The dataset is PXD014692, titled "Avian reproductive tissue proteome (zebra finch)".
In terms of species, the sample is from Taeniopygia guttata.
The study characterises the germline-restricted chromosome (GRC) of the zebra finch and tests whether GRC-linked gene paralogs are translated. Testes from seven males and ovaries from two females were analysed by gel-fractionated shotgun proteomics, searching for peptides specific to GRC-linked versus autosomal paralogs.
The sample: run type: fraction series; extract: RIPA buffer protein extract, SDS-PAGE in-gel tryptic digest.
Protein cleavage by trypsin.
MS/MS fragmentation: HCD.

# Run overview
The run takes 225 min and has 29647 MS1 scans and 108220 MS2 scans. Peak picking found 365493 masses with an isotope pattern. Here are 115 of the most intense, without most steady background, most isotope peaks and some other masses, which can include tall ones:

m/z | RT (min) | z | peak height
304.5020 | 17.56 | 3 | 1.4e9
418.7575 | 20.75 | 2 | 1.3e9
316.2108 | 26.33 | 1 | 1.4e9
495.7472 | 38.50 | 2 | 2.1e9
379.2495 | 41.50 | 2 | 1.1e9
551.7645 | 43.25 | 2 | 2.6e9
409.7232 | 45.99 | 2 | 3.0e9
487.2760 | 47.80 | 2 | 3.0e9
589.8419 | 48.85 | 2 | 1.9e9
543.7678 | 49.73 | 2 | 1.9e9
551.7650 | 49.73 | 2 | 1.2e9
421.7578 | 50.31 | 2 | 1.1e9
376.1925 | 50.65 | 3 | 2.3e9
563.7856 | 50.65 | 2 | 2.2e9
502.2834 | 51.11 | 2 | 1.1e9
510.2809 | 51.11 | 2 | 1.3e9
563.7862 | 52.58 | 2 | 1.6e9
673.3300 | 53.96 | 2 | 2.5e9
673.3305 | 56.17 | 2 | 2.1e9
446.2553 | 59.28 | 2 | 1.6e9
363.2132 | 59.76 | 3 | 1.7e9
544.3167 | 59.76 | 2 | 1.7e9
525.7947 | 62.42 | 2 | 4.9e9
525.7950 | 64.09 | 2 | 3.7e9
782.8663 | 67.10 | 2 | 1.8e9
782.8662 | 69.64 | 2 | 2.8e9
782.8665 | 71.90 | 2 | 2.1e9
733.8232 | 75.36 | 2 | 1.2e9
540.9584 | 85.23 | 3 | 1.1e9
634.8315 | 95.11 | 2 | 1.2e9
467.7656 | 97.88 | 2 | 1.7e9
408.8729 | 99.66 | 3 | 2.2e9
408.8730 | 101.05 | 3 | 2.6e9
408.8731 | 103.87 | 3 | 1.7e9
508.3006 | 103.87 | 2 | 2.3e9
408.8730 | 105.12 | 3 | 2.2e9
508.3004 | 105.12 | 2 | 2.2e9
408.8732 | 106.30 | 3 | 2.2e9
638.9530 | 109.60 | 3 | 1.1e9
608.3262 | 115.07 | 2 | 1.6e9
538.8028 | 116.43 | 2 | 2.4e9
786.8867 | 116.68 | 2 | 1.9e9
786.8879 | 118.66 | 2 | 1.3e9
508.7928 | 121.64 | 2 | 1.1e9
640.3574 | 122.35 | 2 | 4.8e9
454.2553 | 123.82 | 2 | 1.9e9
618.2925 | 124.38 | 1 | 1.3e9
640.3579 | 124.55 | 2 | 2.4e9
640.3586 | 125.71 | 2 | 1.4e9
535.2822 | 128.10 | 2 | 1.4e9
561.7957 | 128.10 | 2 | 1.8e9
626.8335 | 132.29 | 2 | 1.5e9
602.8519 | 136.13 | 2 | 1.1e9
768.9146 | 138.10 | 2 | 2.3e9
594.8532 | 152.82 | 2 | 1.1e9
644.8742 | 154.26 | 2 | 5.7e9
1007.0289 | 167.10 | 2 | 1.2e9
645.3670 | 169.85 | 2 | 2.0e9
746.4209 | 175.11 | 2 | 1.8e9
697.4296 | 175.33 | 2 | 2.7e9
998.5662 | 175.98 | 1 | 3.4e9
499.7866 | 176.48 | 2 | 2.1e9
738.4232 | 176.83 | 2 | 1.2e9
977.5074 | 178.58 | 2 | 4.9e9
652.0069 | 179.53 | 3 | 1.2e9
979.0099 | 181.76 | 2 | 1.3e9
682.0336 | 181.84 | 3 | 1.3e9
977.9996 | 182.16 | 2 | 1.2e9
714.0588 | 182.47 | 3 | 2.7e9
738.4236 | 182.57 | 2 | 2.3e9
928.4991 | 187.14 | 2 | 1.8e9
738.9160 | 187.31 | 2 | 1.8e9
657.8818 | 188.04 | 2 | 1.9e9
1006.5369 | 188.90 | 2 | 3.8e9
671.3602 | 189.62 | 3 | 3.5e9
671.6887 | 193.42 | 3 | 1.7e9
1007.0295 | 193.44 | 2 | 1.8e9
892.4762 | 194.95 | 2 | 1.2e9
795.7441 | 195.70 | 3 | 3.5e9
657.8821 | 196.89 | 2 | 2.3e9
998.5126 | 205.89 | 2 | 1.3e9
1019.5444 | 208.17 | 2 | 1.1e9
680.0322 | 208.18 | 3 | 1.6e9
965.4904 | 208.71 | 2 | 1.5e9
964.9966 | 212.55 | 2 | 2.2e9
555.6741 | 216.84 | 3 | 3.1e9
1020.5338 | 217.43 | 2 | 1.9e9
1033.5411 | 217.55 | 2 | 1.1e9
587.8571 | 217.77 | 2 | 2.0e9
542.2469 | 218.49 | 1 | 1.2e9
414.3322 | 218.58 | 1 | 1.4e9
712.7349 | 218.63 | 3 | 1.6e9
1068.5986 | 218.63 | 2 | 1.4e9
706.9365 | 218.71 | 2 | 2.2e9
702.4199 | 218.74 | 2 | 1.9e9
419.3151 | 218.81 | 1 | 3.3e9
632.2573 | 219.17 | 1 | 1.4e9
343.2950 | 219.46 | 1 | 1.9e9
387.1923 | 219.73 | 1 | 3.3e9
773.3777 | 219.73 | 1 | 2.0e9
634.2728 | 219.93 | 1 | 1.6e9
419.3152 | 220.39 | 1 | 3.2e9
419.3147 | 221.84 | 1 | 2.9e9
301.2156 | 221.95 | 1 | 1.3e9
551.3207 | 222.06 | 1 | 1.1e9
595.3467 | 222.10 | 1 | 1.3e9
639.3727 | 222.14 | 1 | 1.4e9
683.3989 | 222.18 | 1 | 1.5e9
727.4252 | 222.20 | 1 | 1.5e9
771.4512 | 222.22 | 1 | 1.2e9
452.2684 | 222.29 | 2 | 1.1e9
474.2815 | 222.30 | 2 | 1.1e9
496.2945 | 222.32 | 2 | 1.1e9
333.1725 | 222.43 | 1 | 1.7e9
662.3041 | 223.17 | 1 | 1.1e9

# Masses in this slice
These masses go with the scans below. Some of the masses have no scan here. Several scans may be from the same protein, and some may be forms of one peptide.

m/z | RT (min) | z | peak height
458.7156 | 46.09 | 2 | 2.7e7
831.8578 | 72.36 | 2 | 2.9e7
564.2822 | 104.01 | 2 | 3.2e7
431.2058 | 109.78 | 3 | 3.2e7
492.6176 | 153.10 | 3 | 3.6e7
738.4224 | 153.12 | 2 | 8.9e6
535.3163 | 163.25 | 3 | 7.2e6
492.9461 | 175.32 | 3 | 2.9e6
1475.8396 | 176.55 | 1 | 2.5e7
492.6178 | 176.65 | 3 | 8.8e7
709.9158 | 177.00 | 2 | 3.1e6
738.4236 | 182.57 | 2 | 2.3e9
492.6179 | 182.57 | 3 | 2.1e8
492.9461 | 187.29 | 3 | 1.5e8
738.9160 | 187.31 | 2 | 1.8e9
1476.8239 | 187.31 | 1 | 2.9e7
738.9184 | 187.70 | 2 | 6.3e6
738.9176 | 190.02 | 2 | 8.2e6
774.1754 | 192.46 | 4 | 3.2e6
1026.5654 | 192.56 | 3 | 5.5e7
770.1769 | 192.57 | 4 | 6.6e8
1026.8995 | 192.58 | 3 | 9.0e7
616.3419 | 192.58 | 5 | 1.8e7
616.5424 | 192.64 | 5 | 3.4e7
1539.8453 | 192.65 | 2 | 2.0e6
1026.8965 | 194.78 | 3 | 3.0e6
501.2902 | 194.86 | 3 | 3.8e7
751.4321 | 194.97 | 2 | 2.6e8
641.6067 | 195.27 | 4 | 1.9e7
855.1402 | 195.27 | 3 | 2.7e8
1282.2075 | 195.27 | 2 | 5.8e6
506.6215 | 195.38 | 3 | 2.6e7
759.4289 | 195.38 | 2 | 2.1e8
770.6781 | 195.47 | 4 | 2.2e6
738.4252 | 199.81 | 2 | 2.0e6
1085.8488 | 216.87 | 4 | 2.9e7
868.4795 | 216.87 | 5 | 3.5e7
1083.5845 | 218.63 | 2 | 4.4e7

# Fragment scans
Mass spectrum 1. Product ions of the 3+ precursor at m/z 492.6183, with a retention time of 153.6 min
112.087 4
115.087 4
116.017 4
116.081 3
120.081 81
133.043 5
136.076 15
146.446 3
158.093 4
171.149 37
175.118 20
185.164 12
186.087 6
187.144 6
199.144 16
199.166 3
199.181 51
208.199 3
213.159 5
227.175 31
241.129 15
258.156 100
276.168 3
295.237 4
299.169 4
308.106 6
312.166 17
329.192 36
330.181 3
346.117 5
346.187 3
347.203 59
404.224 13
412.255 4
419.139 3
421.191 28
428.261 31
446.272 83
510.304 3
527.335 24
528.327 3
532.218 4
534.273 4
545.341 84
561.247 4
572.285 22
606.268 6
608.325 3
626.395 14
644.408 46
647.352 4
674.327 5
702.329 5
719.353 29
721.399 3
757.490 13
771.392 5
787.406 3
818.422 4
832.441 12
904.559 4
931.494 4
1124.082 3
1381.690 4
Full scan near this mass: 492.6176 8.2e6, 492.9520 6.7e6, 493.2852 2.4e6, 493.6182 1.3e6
Likeliest peptide: LLGQC(cam)FLVVVATR 99%
Explained peaks: y2-H2O at 258.156, y5 at 545.341, y4 at 446.272, F immonium at 120.081, y3 at 347.203, a2 at 199.181, y6 at 644.408, internal-VV-CO at 171.149, y3-H2O at 329.192, b2 at 227.175, y4-H2O at 428.261, b6 at 719.353, internal-C(cam)FL at 421.191, b5 at 572.285, y1 at 175.118, internal-VV at 199.144, y6-H2O at 626.395, y7 at 757.490, internal-LV-CO at 185.164, b7 at 832.441, internal-GQ at 186.087, internal-C(cam)F at 308.106, b6-NH3 at 702.329, internal-LV at 213.159, C(cam) immonium at 133.043, internal-GQC(cam) at 346.117, R-NH3 immonium at 112.087, internal-LGQ at 299.169, y1-NH3 at 158.093, y8 at 904.559, b4 at 412.255, y2 at 276.168, y3-NH3 at 330.181

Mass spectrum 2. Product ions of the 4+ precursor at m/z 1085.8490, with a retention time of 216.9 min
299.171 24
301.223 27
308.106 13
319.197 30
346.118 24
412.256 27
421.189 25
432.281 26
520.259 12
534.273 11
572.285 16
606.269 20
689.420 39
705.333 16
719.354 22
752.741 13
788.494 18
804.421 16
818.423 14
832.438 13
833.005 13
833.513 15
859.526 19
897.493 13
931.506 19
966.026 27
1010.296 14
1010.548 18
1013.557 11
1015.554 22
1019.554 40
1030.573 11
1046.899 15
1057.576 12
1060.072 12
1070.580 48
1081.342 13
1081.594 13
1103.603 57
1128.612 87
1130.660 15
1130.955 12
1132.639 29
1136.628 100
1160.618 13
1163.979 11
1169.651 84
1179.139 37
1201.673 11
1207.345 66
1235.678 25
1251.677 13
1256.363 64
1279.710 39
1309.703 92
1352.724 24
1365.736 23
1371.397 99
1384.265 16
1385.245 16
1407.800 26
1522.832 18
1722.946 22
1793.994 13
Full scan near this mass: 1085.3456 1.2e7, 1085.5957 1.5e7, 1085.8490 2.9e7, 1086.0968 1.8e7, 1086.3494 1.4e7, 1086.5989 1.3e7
Likeliest peptide: LLGQC(cam)FLVVVATRNPSLLTPEVHASLDKFLC(cam)AVGTVLTAK as its M+2 isotope 65%; or LLGQC(cam)FLVVVATRN(deam)PSLLTPEVHASLDKFLC(cam)AVGTVLTAK as its M+1 isotope 35%
Either deamidation, or the instrument picked a heavier isotope.
Explained peaks (first sequence): y32^3+ at 1136.628, y38^3+ at 1371.397, y36^3+ at 1309.703, y21^2+ at 1128.612, y33^3+ at 1169.651, y34^3+ at 1207.345, y35^3+ at 1256.363, y31^3+ at 1103.603, y30^3+ at 1070.580, y10 at 1019.554, y7 at 689.420, y12 at 1279.710, y22^2+ at 1179.139, y3 at 319.197, y11 at 1132.639, b4 at 412.256, y18^2+ at 966.026, y13 at 1407.800, y4 at 432.281, internal-C(cam)FL at 421.189, y23^2+ at 1235.678, internal-LGQ at 299.171, internal-GQC(cam) at 346.118, b6 at 719.354, y16 at 1722.946, y19^2+ at 1015.554, y9 at 859.526, b8 at 931.506, y14 at 1522.832, y8 at 788.494, y26^2+ at 1384.265, b5 at 572.285, y29^3+ at 1046.899, y17 at 1793.994, y21^3+ at 752.741, b7 at 832.438, b31^3+ at 1160.618, y17^2+ at 897.493, internal-C(cam)F at 308.106, internal-C(cam)FLV at 520.259, b9-NH3 at 1013.557, b9 at 1030.573

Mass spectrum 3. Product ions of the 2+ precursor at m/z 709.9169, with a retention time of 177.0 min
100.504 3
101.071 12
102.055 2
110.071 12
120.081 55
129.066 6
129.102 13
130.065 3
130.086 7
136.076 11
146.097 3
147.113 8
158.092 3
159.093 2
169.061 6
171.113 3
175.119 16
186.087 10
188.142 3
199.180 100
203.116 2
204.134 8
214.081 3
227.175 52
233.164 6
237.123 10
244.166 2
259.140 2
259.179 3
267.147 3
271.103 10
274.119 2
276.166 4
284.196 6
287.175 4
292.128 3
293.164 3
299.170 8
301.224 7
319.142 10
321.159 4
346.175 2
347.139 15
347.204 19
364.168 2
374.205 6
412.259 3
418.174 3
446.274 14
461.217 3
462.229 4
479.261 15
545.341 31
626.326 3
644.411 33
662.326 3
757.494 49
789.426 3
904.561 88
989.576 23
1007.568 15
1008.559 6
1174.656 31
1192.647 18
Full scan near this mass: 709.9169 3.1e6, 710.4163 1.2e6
Relative to scan 1, the neutral mass is about 57.01 Da lighter. The peaks in common include scan 1's y1, y2, y3, y4, y5, y6, y7 and y8. Moved by the same mass: scan 1's b6 to 662.326.
Likeliest peptide: LLGQCFLVVVATR 99%
Explained peaks: a2 at 199.180, y8 at 904.561, F immonium at 120.081, b2 at 227.175, y7 at 757.494, y6 at 644.411, y5 at 545.341, y3 at 347.204, y11 at 1192.647, y1 at 175.119, y9 at 1007.568, y4 at 446.274, Q immonium at 101.071, internal-GQ at 186.087, internal-LGQ at 299.170, b3 at 284.196, y2 at 276.166, internal-LG at 171.113, b6 at 662.326, y1-NH3 at 158.092, b4 at 412.259, y2-NH3 at 259.140, internal-CFL at 364.168

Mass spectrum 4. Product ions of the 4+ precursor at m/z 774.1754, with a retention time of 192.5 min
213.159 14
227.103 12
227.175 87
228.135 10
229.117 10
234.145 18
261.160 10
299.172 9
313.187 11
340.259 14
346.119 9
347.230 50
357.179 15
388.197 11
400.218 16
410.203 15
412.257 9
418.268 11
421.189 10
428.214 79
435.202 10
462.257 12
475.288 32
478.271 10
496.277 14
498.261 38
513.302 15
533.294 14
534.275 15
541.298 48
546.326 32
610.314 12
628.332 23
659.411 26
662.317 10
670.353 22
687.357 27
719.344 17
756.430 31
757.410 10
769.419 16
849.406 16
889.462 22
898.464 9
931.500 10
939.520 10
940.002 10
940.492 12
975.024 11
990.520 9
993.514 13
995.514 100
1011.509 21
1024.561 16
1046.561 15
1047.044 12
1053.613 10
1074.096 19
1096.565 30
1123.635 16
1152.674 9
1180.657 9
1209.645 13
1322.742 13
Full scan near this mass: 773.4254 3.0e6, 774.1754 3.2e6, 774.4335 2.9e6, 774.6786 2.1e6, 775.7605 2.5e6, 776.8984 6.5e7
Likeliest peptide: no peptide assigned

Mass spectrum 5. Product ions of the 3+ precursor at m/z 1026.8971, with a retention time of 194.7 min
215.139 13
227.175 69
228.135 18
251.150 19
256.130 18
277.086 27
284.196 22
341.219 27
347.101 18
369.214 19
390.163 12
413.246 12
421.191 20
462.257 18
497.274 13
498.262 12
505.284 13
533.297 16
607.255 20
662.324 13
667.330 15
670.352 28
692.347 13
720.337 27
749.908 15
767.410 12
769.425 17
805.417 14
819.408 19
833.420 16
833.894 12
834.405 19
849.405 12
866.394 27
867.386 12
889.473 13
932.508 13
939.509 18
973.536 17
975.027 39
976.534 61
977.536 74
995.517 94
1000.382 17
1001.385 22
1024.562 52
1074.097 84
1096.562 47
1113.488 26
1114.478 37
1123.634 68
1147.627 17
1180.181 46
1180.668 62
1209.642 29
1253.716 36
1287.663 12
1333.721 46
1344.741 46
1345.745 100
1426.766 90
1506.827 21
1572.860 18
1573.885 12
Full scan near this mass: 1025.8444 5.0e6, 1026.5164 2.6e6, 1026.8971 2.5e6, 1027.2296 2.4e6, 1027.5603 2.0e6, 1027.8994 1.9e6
Likeliest peptide: LLGQ(deam)C(cam)FLVVVATRNPSLLTPEVHASLDK 98%
Explained peaks: y9 at 995.517, y26^2+ at 1426.766, y20^2+ at 1074.097, b2 at 227.175, y21^2+ at 1123.634, y19^2+ at 1024.562, y10 at 1096.562, y22^2+ at 1180.181, y24^2+ at 1333.721, y18^2+ at 975.027, y23^2+ at 1253.716, y11 at 1209.642, y6 at 670.352, b6 at 720.337, b3 at 284.196, y14 at 1506.827, internal-C(cam)FL at 421.191, y4 at 462.257, internal-GQ(deam)C(cam) at 347.101, b14 at 1572.860, y17^2+ at 939.509, y7 at 769.425, y5 at 533.297, b7 at 833.420, internal-LT at 215.139, b8 at 932.508, a6 at 692.347, b4 at 413.246, y9^2+ at 498.262

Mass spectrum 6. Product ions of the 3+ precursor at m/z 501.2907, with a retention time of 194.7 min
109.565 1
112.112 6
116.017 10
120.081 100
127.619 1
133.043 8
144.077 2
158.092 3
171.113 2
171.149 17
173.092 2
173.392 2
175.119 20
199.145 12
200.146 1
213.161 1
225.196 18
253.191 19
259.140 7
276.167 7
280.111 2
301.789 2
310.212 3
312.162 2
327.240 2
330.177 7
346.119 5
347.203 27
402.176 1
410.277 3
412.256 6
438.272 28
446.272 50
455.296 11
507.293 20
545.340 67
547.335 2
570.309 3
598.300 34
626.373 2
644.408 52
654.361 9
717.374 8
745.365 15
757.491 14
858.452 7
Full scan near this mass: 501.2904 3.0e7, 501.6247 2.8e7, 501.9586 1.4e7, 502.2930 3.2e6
Relative to scan 1, the neutral mass is about 26.02 Da heavier. Recurring here: scan 1's y1, y2, y3, y4, y5, y6 and y7. Shifted by that mass: that scan's b2 to 253.191, b4 to 438.272, b5 to 598.300, b6 to 745.365, b7 to 858.452.
Likeliest peptide: (+26)-LLGQC(cam)FLVVVATR 90%
Explained peaks: F immonium at 120.081, y5 at 545.340, y6 at 644.408, y4 at 446.272, b5 at 598.300, b4 at 438.272, y3 at 347.203, y1 at 175.119, b2 at 253.191, a2 at 225.196, internal-VV-CO at 171.149, b6 at 745.365, y7 at 757.491, internal-VV at 199.145, a6 at 717.374, C(cam) immonium at 133.043, y2 at 276.167, y2-NH3 at 259.140, b7 at 858.452, y3-NH3 at 330.177, a1 at 112.112, internal-GQC(cam) at 346.119, b3 at 310.212, a4 at 410.277, y1-NH3 at 158.092, a5 at 570.309, internal-AT at 173.092, internal-LG at 171.113, internal-LV at 213.161, internal-VV M+1 at 200.146

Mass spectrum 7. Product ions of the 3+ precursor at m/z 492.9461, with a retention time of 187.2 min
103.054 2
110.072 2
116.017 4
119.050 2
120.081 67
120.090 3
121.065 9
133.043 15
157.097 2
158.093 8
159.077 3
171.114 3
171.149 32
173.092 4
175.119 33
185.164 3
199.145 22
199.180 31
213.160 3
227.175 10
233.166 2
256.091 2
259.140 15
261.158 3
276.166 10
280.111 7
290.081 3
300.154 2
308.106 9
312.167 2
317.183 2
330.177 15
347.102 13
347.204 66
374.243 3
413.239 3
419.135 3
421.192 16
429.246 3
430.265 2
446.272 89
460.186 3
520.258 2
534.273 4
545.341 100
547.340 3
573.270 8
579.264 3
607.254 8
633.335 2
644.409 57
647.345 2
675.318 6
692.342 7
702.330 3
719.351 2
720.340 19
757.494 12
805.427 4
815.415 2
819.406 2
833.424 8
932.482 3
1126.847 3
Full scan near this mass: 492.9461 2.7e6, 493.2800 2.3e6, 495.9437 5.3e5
Against scan 1, this peptide measures about 0.98 Da heavier. Shared peaks include scan 1's b2, y1, y2, y3, y4, y5, y6 and y7. Shifted by that mass: scan 1's b4 to 413.239, b5 to 573.270, b6 to 720.340, b7 to 833.424.
Likeliest peptide: LLGQ(deam)C(cam)FLVVVATR 98%
Explained peaks: y5 at 545.341, y4 at 446.272, F immonium at 120.081, y3 at 347.204, y6 at 644.409, y1 at 175.119, internal-VV-CO at 171.149, a2 at 199.180, internal-VV at 199.145, b6 at 720.340, internal-C(cam)FL at 421.192, y2-NH3 at 259.140, y3-NH3 at 330.177, C(cam) immonium at 133.043, internal-GQ(deam)C(cam) at 347.102, y7 at 757.494, b2 at 227.175, y2 at 276.166, internal-C(cam)F at 308.106, b5 at 573.270, y1-NH3 at 158.093, b7 at 833.424, internal-C(cam)F-CO at 280.111, a6 at 692.342, internal-AT at 173.092, a7 at 805.427, internal-FL at 261.158, internal-LG at 171.114, internal-LV-CO at 185.164, b6-H2O at 702.330, internal-LGQ(deam)C(cam) at 460.186, internal-Q(deam)C(cam) at 290.081, internal-LV at 213.160, y4-NH3 at 429.246, b4 at 413.239, internal-C(cam)FLV at 520.258, internal-FL-CO at 233.166, internal-LGQ(deam) at 300.154, b7-H2O at 815.415

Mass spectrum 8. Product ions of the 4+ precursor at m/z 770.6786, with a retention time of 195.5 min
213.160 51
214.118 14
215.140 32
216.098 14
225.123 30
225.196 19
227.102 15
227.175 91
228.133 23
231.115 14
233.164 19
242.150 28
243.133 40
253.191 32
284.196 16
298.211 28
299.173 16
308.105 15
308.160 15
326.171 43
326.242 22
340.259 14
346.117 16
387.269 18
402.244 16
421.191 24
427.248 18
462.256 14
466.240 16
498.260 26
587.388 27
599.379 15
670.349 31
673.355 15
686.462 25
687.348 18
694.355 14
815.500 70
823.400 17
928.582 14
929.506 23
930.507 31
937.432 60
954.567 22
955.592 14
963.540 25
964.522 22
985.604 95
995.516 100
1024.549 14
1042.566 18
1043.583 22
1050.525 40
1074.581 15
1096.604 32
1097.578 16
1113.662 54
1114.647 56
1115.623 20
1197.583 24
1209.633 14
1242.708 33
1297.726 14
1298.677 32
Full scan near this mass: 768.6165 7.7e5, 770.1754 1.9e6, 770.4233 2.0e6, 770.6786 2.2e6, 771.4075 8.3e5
Likeliest peptide: LLGQC(cam)FLVVVATRNPSLLTPEVHASLDK as its M+2 isotope 85%
Explained peaks: y9 at 995.516, b2 at 227.175, y17-H2O^2+ at 930.507, y6 at 670.349, y9^2+ at 498.260, b3 at 284.196, y19^2+ at 1024.549, y4 at 462.256, y11 at 1209.633

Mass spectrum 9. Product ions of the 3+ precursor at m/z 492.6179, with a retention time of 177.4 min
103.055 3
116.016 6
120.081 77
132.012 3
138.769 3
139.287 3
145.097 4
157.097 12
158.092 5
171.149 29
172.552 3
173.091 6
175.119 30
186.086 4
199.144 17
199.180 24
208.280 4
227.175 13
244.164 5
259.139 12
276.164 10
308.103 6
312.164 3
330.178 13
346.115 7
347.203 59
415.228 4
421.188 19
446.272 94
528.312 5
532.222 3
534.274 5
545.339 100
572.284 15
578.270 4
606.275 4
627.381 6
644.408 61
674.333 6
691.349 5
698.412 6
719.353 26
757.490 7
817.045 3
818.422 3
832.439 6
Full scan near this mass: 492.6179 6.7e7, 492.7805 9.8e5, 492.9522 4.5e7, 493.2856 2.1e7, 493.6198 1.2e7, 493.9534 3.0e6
The same precursor as scan 1, but 24 min later. The peaks in common include scan 1's b7, y1, y2, y3, y4, y5, y6 and y7.
Likeliest peptide: LLGQC(cam)FLVVVATR 99%
Explained peaks: y5 at 545.339, y4 at 446.272, F immonium at 120.081, y6 at 644.408, y3 at 347.203, y1 at 175.119, internal-VV-CO at 171.149, b6 at 719.353, a2 at 199.180, internal-C(cam)FL at 421.188, internal-VV at 199.144, b5 at 572.284, y3-NH3 at 330.178, b2 at 227.175, y2-NH3 at 259.139, y2 at 276.164, y7 at 757.490, internal-GQC(cam) at 346.115, y6-NH3 at 627.381, b7 at 832.439, internal-C(cam)F at 308.103, internal-AT at 173.091, y1-NH3 at 158.092, y5-NH3 at 528.312, internal-GQ at 186.086, internal-AT-CO at 145.097

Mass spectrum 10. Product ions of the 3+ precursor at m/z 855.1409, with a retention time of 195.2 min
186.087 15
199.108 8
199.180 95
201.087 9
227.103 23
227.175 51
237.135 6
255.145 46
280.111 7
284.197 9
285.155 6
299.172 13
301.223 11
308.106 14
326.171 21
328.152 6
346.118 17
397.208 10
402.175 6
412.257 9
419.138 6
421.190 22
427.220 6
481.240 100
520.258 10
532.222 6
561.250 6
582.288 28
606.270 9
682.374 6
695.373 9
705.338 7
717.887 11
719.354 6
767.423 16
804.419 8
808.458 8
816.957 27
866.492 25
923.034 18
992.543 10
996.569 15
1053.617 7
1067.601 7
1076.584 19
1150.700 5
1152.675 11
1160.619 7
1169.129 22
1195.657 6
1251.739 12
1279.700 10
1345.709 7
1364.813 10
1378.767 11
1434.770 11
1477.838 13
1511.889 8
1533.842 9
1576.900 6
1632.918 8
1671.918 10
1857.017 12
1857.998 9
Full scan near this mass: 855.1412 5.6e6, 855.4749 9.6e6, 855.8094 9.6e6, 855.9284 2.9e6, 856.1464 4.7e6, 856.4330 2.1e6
Against scan 1, the neutral mass is about 1087.57 Da heavier. Recurring here: that scan's b2, b4 and b6. Moved by the same mass: that scan's y3 to 1434.770 (y13 here), y4 to 1533.842 (y14 here), y5 to 1632.918 (y15 here).
Likeliest peptide: LLGQC(cam)FLVVVATRNPSLLTPEVH 99%
Explained peaks: y4 at 481.240, a2 at 199.180, b2 at 227.175, y2 at 255.145, y5 at 582.288, y15^2+ at 816.957, y16^2+ at 866.492, internal-PE at 227.103, internal-C(cam)FL at 421.190, y21^2+ at 1169.129, internal-PEV at 326.171, y19^2+ at 1076.584, y17^2+ at 923.034, internal-GQC(cam) at 346.118, y14^2+ at 767.423, y18^2+ at 996.569, internal-GQ at 186.087, internal-C(cam)F at 308.106, internal-LGQ at 299.172, y13^2+ at 717.887, y13 at 1434.770, internal-C(cam)FLV at 520.258, y9 at 992.543, y6 at 695.373, y14 at 1533.842, b3 at 284.197, b4 at 412.257, internal-TP at 199.108, y15 at 1632.918, y7 at 808.458, internal-C(cam)F-CO at 280.111, y21-NH3^2+ at 1160.619, b22-H2O^2+ at 1195.657, internal-TPEV at 427.220, y2-H2O at 237.135, b6 at 719.354, internal-TPE at 328.152, y12^2+ at 682.374

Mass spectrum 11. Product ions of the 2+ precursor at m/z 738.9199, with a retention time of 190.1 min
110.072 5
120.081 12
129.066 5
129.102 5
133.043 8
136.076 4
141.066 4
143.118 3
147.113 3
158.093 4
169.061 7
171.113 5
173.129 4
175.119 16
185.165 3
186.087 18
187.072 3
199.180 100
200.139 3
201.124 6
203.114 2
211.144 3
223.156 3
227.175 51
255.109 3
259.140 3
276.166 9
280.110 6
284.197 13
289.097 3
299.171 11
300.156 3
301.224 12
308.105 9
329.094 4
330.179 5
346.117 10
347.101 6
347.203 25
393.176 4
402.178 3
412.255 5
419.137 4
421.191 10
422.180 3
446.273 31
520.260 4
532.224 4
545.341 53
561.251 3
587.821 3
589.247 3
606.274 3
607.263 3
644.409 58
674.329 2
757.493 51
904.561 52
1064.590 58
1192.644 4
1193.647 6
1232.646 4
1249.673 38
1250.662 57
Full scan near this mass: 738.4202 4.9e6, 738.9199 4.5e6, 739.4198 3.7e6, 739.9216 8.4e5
Likeliest peptide: LLGQC(cam)FLVVVATR as its M+1 isotope 90%
Explained peaks: a2 at 199.180, y6 at 644.409, y9 at 1064.590, y5 at 545.341, y8 at 904.561, b2 at 227.175, y7 at 757.493, y11 at 1249.673, y4 at 446.273, y3 at 347.203, internal-GQ at 186.087, y1 at 175.119, b3 at 284.197, F immonium at 120.081, internal-LGQ at 299.171, internal-GQC(cam) at 346.117, internal-C(cam)FL at 421.191, internal-C(cam)F at 308.105, y2 at 276.166, C(cam) immonium at 133.043, y10 M+1 at 1193.647, internal-C(cam)F-CO at 280.110, internal-LG at 171.113, b4 at 412.255, y3-NH3 at 330.179, y1-NH3 at 158.093, y10 at 1192.644, internal-C(cam)FLV at 520.260, y11-NH3 at 1232.646, y10-H2O^2+ at 587.821, internal-LG-CO at 143.118, internal-QC(cam) at 289.097, y2-NH3 at 259.140

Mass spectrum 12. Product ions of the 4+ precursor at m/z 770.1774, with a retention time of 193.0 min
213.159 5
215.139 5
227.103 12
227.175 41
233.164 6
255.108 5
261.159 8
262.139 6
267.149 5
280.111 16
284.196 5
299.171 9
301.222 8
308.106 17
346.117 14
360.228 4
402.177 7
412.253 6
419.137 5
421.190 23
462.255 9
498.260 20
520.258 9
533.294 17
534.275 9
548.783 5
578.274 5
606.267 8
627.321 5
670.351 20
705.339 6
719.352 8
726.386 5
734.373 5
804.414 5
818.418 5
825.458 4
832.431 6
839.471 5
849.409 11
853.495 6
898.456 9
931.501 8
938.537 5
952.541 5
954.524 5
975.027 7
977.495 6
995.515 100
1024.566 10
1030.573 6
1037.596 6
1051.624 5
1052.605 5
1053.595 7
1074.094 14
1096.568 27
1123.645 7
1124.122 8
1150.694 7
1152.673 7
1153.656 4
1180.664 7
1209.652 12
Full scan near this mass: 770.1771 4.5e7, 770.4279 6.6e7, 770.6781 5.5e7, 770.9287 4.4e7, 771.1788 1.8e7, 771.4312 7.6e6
Against scan 5, this peptide measures about 0.99 Da lighter. Shared peaks include that scan's y6, y9, y9^2+, y10, y11, y18^2+, y19^2+ and y20^2+. Shifted by that mass: scan 5's b4 to 412.253, b6 to 719.352, b7 to 832.431, b8 to 931.501.
Likeliest peptide: LLGQC(cam)FLVVVATRNPSLLTPEVHASLDK 99%
Explained peaks: y9 at 995.515, b2 at 227.175, y10 at 1096.568, internal-C(cam)FL at 421.190, y6 at 670.351, y9^2+ at 498.260, y5 at 533.294, internal-C(cam)F at 308.106, internal-C(cam)F-CO at 280.111, y20^2+ at 1074.094, internal-GQC(cam) at 346.117, y11 at 1209.652, internal-PE at 227.103, y19^2+ at 1024.566, y4 at 462.255, internal-LGQ at 299.171, y8 at 898.456, internal-C(cam)FLV at 520.258, b8 at 931.501, internal-FL at 261.159, b6 at 719.352, y18^2+ at 975.027, internal-FL-CO at 233.164, y2 at 262.139, y9-H2O at 977.495, b7 at 832.431, b9 at 1030.573, b4 at 412.253, b3 at 284.196, y10^2+ at 548.783, y5^2+ at 267.149, internal-LV at 213.159, internal-LT at 215.139, internal-FLV at 360.228

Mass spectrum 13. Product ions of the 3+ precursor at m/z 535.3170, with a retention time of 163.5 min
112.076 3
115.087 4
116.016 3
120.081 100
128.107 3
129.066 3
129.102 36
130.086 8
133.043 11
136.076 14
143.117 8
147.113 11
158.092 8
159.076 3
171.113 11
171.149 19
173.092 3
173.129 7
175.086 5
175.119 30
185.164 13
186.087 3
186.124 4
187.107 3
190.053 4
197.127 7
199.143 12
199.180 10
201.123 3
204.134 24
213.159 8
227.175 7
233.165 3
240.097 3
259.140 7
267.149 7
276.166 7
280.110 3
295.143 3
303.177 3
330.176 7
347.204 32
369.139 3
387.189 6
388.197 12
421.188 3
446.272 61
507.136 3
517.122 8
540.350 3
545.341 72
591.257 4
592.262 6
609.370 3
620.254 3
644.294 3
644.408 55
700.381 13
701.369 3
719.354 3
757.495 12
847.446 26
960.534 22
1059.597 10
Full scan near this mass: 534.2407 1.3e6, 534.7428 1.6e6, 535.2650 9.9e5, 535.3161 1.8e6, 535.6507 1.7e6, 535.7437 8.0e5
Relative to scan 1, the neutral mass is about 128.10 Da heavier. Recurring here: scan 1's y1, y2, y3, y4, y5, y6 and y7. Moved by the same mass: scan 1's b4 to 540.350 (b5 here), b5 to 700.381 (b6 here), b6 to 847.446 (b7 here), b7 to 960.534 (b8 here).
Likeliest peptide: KLLGQC(cam)FLVVVATR 99%
Explained peaks: F immonium at 120.081, y5 at 545.341, y4 at 446.272, y6 at 644.408, y3 at 347.204, y1 at 175.119, b7 at 847.446, b8 at 960.534, internal-VV-CO at 171.149, internal-LV-CO at 185.164, b6 at 700.381, y7 at 757.495, internal-VV at 199.143, internal-LG at 171.113, C(cam) immonium at 133.043, b9 at 1059.597, internal-LL-CO at 199.180, internal-LG-CO at 143.117, y1-NH3 at 158.092, internal-LV at 213.159, y2-NH3 at 259.140, internal-LL at 227.175, y2 at 276.166, y3-NH3 at 330.176, b5 at 540.350, internal-C(cam)FL at 421.188, internal-AT at 173.092, internal-GQ at 186.087

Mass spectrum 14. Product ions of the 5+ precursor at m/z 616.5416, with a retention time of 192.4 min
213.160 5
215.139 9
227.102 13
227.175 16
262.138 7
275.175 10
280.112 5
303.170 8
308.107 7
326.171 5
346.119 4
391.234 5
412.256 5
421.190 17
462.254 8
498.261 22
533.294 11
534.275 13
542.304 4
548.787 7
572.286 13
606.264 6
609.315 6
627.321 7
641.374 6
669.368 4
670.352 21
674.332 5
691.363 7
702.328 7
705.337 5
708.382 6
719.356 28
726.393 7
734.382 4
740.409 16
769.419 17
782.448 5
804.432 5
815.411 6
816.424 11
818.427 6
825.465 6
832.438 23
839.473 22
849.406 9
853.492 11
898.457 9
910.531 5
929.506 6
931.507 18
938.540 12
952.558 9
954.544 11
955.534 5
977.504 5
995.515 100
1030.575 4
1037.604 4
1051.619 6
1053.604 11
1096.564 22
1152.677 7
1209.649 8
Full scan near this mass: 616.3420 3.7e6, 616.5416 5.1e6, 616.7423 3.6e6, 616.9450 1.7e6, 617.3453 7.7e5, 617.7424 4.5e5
Likeliest peptide: LLGQC(cam)FLVVVATRNPSLLTPEVHASLDK as its M+1 isotope 85%; or LLGQC(cam)FLVVVATRN(deam)PSLLTPEVHASLDK 10%
Either deamidation, or the instrument picked a heavier isotope.
Explained peaks (first sequence): y9 at 995.515, b6 at 719.356, b7 at 832.438, y9^2+ at 498.261, y10 at 1096.564, y6 at 670.352, b8 at 931.507, internal-C(cam)FL at 421.190, y7 at 769.419, b2 at 227.175, internal-PE at 227.102, b5 at 572.286, y5 at 533.294, y8 at 898.457, internal-LT at 215.139, y11 at 1209.649, y4 at 462.254, internal-C(cam)F at 308.107, b6-NH3 at 702.328, y2 at 262.138, y10^2+ at 548.787, a6 at 691.363, b7-NH3 at 815.411, b4 at 412.256, internal-C(cam)F-CO at 280.112, internal-LV at 213.160, internal-PEV at 326.171, y9-H2O at 977.504, b9 at 1030.575, internal-GQC(cam) at 346.119

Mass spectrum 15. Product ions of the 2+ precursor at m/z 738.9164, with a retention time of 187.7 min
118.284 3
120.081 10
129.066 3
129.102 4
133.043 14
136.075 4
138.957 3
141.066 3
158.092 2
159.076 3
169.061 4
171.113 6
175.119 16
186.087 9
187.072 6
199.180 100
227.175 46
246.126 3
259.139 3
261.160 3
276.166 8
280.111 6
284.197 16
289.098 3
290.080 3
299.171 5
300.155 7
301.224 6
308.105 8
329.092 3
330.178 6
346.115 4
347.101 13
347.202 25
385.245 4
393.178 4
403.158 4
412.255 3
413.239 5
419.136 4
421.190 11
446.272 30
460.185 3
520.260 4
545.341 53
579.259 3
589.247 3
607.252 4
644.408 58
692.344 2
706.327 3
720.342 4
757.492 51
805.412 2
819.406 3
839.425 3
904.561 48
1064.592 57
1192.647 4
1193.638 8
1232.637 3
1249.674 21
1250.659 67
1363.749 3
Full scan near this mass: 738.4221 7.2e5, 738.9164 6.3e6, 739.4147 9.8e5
The same neutral mass as scan 7, in a different charge state. The peaks in common include scan 7's b6, y1, y2, y3, y4, y5, y6 and y7.
Likeliest peptide: LLGQ(deam)C(cam)FLVVVATR 99%
Explained peaks: a2 at 199.180, y11 at 1250.659, y6 at 644.408, y9 at 1064.592, y5 at 545.341, y7 at 757.492, y8 at 904.561, b2 at 227.175, y4 at 446.272, y3 at 347.202, y1 at 175.119, b3 at 284.197, C(cam) immonium at 133.043, internal-GQ(deam)C(cam) at 347.101, internal-C(cam)FL at 421.190, F immonium at 120.081, y10 at 1193.638, internal-C(cam)F at 308.105, y2 at 276.166, internal-LGQ(deam) at 300.155, internal-GQ(deam) at 187.072, y3-NH3 at 330.178, internal-C(cam)F-CO at 280.111, internal-LG at 171.113, b4 at 413.239, a4 at 385.245, internal-C(cam)FLV at 520.260, b6 at 720.342, internal-LGQ(deam)C(cam) at 460.185, internal-GQ(deam)-CO at 159.076, internal-Q(deam)C(cam) at 290.080, y11-H2O at 1232.637, y2-NH3 at 259.139, y12 at 1363.749, internal-FL at 261.160, a6 at 692.344, y1-NH3 at 158.092

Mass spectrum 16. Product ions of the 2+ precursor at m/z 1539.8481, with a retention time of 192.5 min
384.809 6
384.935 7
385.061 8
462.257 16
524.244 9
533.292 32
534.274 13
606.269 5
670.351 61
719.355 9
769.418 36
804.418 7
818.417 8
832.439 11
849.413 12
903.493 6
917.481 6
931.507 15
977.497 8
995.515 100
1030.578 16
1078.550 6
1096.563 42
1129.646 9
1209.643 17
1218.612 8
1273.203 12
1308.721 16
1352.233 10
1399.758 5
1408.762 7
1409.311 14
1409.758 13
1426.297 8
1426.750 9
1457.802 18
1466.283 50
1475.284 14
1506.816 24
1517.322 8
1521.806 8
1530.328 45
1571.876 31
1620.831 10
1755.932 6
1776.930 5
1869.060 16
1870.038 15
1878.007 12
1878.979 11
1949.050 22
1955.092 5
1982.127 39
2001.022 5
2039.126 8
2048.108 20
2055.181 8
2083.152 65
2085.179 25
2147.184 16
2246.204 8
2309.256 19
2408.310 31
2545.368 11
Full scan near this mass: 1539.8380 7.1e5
Likeliest peptide: LLGQC(cam)FLVVVATRNPSLLTPEVHASLDK as its M+1 isotope 99%
Explained peaks: y9 at 995.515, b19 at 2083.152, y6 at 670.351, b27^2+ at 1466.283, parent-H2O^2+ at 1530.328, y10 at 1096.563, b18 at 1982.127, y7 at 769.418, y5 at 533.292, b14 at 1571.876, b22 at 2408.310, y14 at 1506.816, y18 at 1949.050, y19 at 2048.108, b21 at 2309.256, y11 at 1209.643, b24^2+ at 1308.721, y20 at 2147.184, b17 at 1869.060, y4 at 462.257, b9 at 1030.578, b8 at 931.507, y13 at 1409.758, y17 at 1878.007, b23^2+ at 1273.203, b7 at 832.439, b23 at 2545.368, b25^2+ at 1352.233, y15 at 1620.831, b6 at 719.355, b10 at 1129.646, a19 at 2055.181, y9-H2O at 977.497, b26^2+ at 1408.762, b16 at 1755.932, y10-H2O at 1078.550, b26-H2O^2+ at 1399.758

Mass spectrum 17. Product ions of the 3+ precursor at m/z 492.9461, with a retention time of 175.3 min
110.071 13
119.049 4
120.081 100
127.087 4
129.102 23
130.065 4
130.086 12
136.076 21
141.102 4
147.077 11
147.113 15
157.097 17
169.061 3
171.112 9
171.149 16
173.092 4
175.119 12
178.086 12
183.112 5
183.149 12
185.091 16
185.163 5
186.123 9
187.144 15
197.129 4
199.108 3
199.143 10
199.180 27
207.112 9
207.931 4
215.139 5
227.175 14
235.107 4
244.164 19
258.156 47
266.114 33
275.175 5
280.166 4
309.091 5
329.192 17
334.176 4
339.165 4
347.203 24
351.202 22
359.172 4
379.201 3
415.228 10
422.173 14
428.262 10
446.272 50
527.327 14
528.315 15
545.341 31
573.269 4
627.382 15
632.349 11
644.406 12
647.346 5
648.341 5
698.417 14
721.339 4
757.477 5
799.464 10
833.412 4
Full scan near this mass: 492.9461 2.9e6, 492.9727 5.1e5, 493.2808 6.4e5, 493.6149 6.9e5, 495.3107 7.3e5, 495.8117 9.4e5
The same precursor as scan 7, but 12 min earlier. Shared peaks include that scan's b2, b5, y1, y3, y4, y5 and y6.
Likeliest peptide: LLGQ(deam)C(cam)FLVVVATR 95%
Explained peaks: F immonium at 120.081, y4 at 446.272, y2-H2O at 258.156, y5 at 545.341, a2 at 199.180, y3 at 347.203, y3-H2O at 329.192, internal-VV-CO at 171.149, y6-NH3 at 627.382, y5-NH3 at 528.315, b2 at 227.175, y5-H2O at 527.327, y1 at 175.119, y6 at 644.406, y4-H2O at 428.262, internal-VV at 199.143, internal-LG at 171.112, b5 at 573.269, internal-AT at 173.092

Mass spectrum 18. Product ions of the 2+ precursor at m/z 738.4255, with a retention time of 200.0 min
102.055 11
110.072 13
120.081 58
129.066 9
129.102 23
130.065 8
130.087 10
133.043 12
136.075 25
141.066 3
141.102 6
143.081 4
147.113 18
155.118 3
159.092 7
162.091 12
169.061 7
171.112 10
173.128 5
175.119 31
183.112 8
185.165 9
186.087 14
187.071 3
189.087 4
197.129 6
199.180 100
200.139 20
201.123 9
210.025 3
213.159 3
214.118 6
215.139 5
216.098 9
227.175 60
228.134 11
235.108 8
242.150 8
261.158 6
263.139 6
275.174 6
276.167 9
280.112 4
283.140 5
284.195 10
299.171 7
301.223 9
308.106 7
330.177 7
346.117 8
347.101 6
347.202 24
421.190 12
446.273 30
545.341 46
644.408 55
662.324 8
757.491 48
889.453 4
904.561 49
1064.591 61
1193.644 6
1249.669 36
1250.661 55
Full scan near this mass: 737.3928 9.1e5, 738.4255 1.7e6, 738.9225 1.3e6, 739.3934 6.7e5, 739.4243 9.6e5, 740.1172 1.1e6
Same neutral mass as scan 1, in a different charge state, but 46 min later. The peaks in common include that scan's y1, y2, y3, y4, y5, y6, y7 and y8.
Likeliest peptide: LLGQC(cam)FLVVVATR 99%
Explained peaks: a2 at 199.180, y9 at 1064.591, b2 at 227.175, F immonium at 120.081, y6 at 644.408, y8 at 904.561, y7 at 757.491, y5 at 545.341, y11 at 1249.669, y1 at 175.119, y4 at 446.273, y3 at 347.202, internal-GQ at 186.087, C(cam) immonium at 133.043, internal-C(cam)FL at 421.190, b3 at 284.195, internal-LG at 171.112, y2 at 276.167, internal-LV-CO at 185.165, internal-GQC(cam) at 346.117, internal-C(cam)F at 308.106, internal-LGQ at 299.171, y3-NH3 at 330.177, internal-FL at 261.158, internal-C(cam)F-CO at 280.112, internal-LV at 213.159

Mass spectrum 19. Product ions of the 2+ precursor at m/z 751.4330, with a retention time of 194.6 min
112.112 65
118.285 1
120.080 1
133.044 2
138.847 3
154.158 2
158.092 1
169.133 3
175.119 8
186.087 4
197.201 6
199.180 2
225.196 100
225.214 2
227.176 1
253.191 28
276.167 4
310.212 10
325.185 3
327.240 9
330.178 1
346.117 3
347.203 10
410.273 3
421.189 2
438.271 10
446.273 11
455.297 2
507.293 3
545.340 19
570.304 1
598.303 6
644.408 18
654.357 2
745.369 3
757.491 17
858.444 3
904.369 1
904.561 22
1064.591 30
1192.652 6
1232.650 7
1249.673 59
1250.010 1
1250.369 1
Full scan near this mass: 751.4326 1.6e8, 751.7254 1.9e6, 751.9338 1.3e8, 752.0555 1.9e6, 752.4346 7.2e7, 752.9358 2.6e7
Same neutral mass as scan 6, in a different charge state and at about the same time. The peaks in common include scan 6's b6, y1, y2, y3, y4, y5, y6 and y7.
Likeliest peptide: (+26)-LLGQC(cam)FLVVVATR 80%
Explained peaks: a2 at 225.196, a1 at 112.112, y11 at 1249.673, y9 at 1064.591, b2 at 253.191, y8 at 904.561, y5 at 545.340, y6 at 644.408, y7 at 757.491, y4 at 446.273, b4 at 438.271, b3 at 310.212, y3 at 347.203, y1 at 175.119, y11-NH3 at 1232.650, y10 at 1192.652, b5 at 598.303, y2 at 276.167, internal-GQ at 186.087, a4 at 410.273, b6 at 745.369, internal-GQC(cam) at 346.117, internal-C(cam)FL at 421.189, C(cam) immonium at 133.044, a5 at 570.304, y3-NH3 at 330.178, y1-NH3 at 158.092, F immonium at 120.080

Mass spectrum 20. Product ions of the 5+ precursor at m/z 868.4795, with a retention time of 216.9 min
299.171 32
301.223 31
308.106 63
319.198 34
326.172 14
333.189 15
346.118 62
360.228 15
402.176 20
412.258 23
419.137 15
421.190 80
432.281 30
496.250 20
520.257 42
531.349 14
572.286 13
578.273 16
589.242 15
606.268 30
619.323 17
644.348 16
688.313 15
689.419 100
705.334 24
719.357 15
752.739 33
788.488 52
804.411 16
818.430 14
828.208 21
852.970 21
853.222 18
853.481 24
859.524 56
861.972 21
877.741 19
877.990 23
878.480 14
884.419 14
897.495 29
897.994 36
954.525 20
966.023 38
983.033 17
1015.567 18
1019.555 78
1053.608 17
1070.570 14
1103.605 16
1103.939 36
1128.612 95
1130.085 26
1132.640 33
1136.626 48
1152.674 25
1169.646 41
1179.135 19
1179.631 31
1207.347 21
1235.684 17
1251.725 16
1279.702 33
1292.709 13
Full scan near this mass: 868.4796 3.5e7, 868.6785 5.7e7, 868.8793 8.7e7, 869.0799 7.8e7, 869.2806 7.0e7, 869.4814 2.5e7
Relative to scan 12, the neutral mass is about 1260.68 Da heavier. The peaks in common include scan 12's b4 and b6. Shifted by that mass, divided by the ion's charge: that scan's y5^2+ to 897.495 (y17^2+ here), y9^2+ to 1128.612 (y21^2+ here), y10^2+ to 1179.135 (y22^2+ here).
Likeliest peptide: LLGQC(cam)FLVVVATRNPSLLTPEVHASLDKFLC(cam)AVGTVLTAK 99%
Explained peaks: y7 at 689.419, y21^2+ at 1128.612, internal-C(cam)FL at 421.190, y10 at 1019.555, internal-C(cam)F at 308.106, internal-GQC(cam) at 346.118, y9 at 859.524, y8 at 788.488, y32^3+ at 1136.626, internal-C(cam)FLV at 520.257, y33^3+ at 1169.646, y18^2+ at 966.023, y17^2+ M+1 at 897.994, y31^3+ M+1 at 1103.939, y3 at 319.198, y21^3+ at 752.739, y11 at 1132.640, y12 at 1279.702, internal-LGQ at 299.171, y22^2+ M+1 at 1179.631, y4 at 432.281, y17^2+ at 897.495, b4 at 412.258, y34^3+ at 1207.347, y16-H2O^2+ at 852.970, y16^2+ at 861.972, y22^2+ at 1179.135, y19^2+ at 1015.567, y23^2+ at 1235.684, y18^3+ at 644.348, y31^3+ at 1103.605, b6 at 719.357, internal-FLV at 360.228, b16^2+ at 878.480, internal-PEV at 326.172, y5 at 531.349, b5 at 572.286

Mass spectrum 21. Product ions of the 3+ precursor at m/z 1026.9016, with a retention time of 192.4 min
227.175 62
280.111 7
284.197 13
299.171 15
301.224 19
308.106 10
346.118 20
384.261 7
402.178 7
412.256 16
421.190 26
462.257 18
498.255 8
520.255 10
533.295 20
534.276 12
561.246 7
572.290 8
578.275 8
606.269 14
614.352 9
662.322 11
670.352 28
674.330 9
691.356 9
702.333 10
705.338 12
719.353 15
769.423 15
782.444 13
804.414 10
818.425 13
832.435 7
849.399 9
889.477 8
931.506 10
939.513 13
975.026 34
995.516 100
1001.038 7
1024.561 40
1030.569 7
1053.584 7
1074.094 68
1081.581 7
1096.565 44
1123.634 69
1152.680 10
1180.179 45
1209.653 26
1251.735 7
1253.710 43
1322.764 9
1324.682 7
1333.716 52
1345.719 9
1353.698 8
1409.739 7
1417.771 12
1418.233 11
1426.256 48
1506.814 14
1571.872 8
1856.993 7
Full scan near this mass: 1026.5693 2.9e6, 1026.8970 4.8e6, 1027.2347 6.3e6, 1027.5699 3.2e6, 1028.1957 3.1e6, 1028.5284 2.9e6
Likeliest peptide: LLGQC(cam)FLVVVATRNPSLLTPEVHASLDK as its M+1 isotope 99%
Explained peaks: y9 at 995.516, y21^2+ at 1123.634, y20^2+ at 1074.094, b2 at 227.175, y24^2+ at 1333.716, y26^2+ at 1426.256, y22^2+ at 1180.179, y10 at 1096.565, y23^2+ at 1253.710, y19^2+ at 1024.561, y18^2+ at 975.026, y6 at 670.352, internal-C(cam)FL at 421.190, y11 at 1209.653, y5 at 533.295, internal-GQC(cam) at 346.118, y4 at 462.257, b4 at 412.256, b6 at 719.353, y7 at 769.423, internal-LGQ at 299.171, y14 at 1506.814, b3 at 284.197, y17^2+ at 939.513, y26-NH3^2+ at 1417.771, internal-C(cam)F at 308.106, b6-NH3 at 702.333, internal-C(cam)FLV at 520.255, b8 at 931.506, a6 at 691.356, y9^2+ at 498.255, b5 at 572.290, b14 at 1571.872, internal-C(cam)F-CO at 280.111, b7 at 832.435, b9 at 1030.569, a4 at 384.261, y13 at 1409.739

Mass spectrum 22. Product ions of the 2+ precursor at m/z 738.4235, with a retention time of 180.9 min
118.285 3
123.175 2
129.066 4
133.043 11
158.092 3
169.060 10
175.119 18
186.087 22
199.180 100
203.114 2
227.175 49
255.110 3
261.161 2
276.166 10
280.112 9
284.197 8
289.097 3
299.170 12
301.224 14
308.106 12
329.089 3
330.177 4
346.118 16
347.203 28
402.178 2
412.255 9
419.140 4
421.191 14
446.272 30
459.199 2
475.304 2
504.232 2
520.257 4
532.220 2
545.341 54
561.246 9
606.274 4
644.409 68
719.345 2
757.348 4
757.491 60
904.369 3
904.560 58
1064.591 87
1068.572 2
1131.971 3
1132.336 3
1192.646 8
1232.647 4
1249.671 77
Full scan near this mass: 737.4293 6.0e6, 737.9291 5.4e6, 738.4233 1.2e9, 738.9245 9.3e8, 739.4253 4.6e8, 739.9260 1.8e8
Same neutral mass as scan 9, in a different charge state, but 3 min later. The peaks in common include that scan's b2, y1, y2, y3, y4, y5, y6 and y7.
Likeliest peptide: LLGQC(cam)FLVVVATR 99%
Explained peaks: a2 at 199.180, y9 at 1064.591, y11 at 1249.671, y6 at 644.409, y7 at 757.491, y8 at 904.560, y5 at 545.341, b2 at 227.175, y4 at 446.272, y3 at 347.203, internal-GQ at 186.087, y1 at 175.119, internal-GQC(cam) at 346.118, internal-C(cam)FL at 421.191, internal-C(cam)F at 308.106, internal-LGQ at 299.170, C(cam) immonium at 133.043, y2 at 276.166, b4 at 412.255, internal-C(cam)F-CO at 280.112, b3 at 284.197, y10 at 1192.646, internal-C(cam)FLV at 520.257, y3-NH3 at 330.177, y11-NH3 at 1232.647, y1-NH3 at 158.092, internal-QC(cam) at 289.097, internal-FL at 261.161, internal-LGQC(cam) at 459.199

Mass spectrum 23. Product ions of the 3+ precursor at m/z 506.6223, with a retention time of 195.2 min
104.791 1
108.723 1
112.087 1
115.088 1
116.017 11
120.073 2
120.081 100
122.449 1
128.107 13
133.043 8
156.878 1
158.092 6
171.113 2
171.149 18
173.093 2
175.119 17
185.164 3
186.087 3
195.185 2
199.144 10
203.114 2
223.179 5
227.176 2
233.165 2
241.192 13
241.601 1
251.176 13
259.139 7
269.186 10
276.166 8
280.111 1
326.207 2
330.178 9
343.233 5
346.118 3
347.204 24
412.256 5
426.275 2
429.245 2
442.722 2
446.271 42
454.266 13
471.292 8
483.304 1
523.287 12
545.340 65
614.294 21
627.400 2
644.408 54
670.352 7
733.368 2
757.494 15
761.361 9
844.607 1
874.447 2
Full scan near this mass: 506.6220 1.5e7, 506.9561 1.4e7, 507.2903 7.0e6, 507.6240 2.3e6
Compared with scan 18, this peptide measures about 42.01 Da heavier. The peaks in common include that scan's y1, y2, y3, y4, y5, y6 and y7. Moved by the same mass: that scan's b2 to 269.186, b3 to 326.207.
Likeliest peptide: (ac)-LLGQC(cam)FLVVVATR 90%
Explained peaks: F immonium at 120.081, y5 at 545.340, y6 at 644.408, y4 at 446.271, y3 at 347.204, b5 at 614.294, internal-VV-CO at 171.149, y1 at 175.119, y7 at 757.494, b4 at 454.266, b2-H2O at 251.176, a1 at 128.107, a2 at 241.192, b2 at 269.186, internal-VV at 199.144, y3-NH3 at 330.178, b6 at 761.361, C(cam) immonium at 133.043, y2 at 276.166, y2-NH3 at 259.139, y1-NH3 at 158.092, internal-GQC(cam) at 346.118, internal-GQ at 186.087, y4-NH3 at 429.245, a6 at 733.368, internal-AT at 173.093, b7 at 874.447, b3 at 326.207, internal-LG at 171.113, R-NH3 immonium at 112.087

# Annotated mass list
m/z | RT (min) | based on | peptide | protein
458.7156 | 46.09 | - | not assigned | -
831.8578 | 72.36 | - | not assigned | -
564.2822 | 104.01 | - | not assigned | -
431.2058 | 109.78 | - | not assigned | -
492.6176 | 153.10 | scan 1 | LLGQC(cam)FLVVVATR | HBAA (or a close relative)
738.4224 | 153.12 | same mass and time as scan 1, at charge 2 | LLGQC(cam)FLVVVATR | HBAA (or a close relative)
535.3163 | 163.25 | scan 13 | KLLGQC(cam)FLVVVATR | HBAA (or a close relative)
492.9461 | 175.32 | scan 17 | LLGQ(deam)C(cam)FLVVVATR | HBAA (or a close relative)
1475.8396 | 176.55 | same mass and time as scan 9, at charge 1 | LLGQC(cam)FLVVVATR | HBAA (or a close relative)
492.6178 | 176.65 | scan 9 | LLGQC(cam)FLVVVATR | HBAA (or a close relative)
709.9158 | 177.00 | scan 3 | LLGQCFLVVVATR | HBAA (or a close relative)
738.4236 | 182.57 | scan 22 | LLGQC(cam)FLVVVATR | HBAA (or a close relative)
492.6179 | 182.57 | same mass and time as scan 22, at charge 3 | LLGQC(cam)FLVVVATR | HBAA (or a close relative)
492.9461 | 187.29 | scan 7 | LLGQ(deam)C(cam)FLVVVATR | HBAA (or a close relative)
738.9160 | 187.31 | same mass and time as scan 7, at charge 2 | LLGQ(deam)C(cam)FLVVVATR | HBAA (or a close relative)
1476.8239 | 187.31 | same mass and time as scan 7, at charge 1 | LLGQ(deam)C(cam)FLVVVATR | HBAA (or a close relative)
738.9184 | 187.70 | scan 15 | LLGQ(deam)C(cam)FLVVVATR | HBAA (or a close relative)
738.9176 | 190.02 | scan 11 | LLGQC(cam)FLVVVATR as its M+1 isotope | HBAA (or a close relative)
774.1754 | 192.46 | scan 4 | not assigned | -
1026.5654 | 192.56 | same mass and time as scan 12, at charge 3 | LLGQC(cam)FLVVVATRNPSLLTPEVHASLDK | HBAA (or a close relative)
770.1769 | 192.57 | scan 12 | LLGQC(cam)FLVVVATRNPSLLTPEVHASLDK | HBAA (or a close relative)
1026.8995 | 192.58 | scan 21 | LLGQC(cam)FLVVVATRNPSLLTPEVHASLDK as its M+1 isotope | HBAA (or a close relative)
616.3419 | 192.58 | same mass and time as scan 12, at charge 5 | LLGQC(cam)FLVVVATRNPSLLTPEVHASLDK | HBAA (or a close relative)
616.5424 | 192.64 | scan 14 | LLGQC(cam)FLVVVATRNPSLLTPEVHASLDK as its M+1 isotope | HBAA (or a close relative)
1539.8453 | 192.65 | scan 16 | LLGQC(cam)FLVVVATRNPSLLTPEVHASLDK as its M+1 isotope | HBAA (or a close relative)
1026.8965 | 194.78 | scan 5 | LLGQ(deam)C(cam)FLVVVATRNPSLLTPEVHASLDK | HBAA (or a close relative)
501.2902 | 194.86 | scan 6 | (+26)-LLGQC(cam)FLVVVATR | HBAA (or a close relative)
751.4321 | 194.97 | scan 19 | (+26)-LLGQC(cam)FLVVVATR (uncertain) | HBAA (or a close relative), if the peptide is right
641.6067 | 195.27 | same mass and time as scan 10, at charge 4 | LLGQC(cam)FLVVVATRNPSLLTPEVH | HBAA (or a close relative)
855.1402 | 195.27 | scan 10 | LLGQC(cam)FLVVVATRNPSLLTPEVH | HBAA (or a close relative)
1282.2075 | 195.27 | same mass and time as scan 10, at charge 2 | LLGQC(cam)FLVVVATRNPSLLTPEVH | HBAA (or a close relative)
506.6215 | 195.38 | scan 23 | (ac)-LLGQC(cam)FLVVVATR | HBAA (or a close relative)
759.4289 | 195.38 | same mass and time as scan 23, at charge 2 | (ac)-LLGQC(cam)FLVVVATR | HBAA (or a close relative)
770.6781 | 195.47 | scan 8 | LLGQC(cam)FLVVVATRNPSLLTPEVHASLDK as its M+2 isotope | HBAA (or a close relative)
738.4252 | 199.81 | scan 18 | LLGQC(cam)FLVVVATR | HBAA (or a close relative)
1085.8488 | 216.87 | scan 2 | LLGQC(cam)FLVVVATRNPSLLTPEVHASLDKFLC(cam)AVGTVLTAK as its M+2 isotope (uncertain) | HBAA (or a close relative)
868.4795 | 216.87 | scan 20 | LLGQC(cam)FLVVVATRNPSLLTPEVHASLDKFLC(cam)AVGTVLTAK | HBAA (or a close relative)
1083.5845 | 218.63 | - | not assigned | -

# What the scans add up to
- Scans 1, 2, 3, 5, 6, 7, 8, 9, 10, 11, 12, 13, 14, 15, 16, 17, 18, 20, 21, 22 and 23: 5 peptides of Hemoglobin alpha, subunit A (HBAA, B5G3P7). These scans cover residues 100-140 of its 142 residues. Scan 19 may belong here too.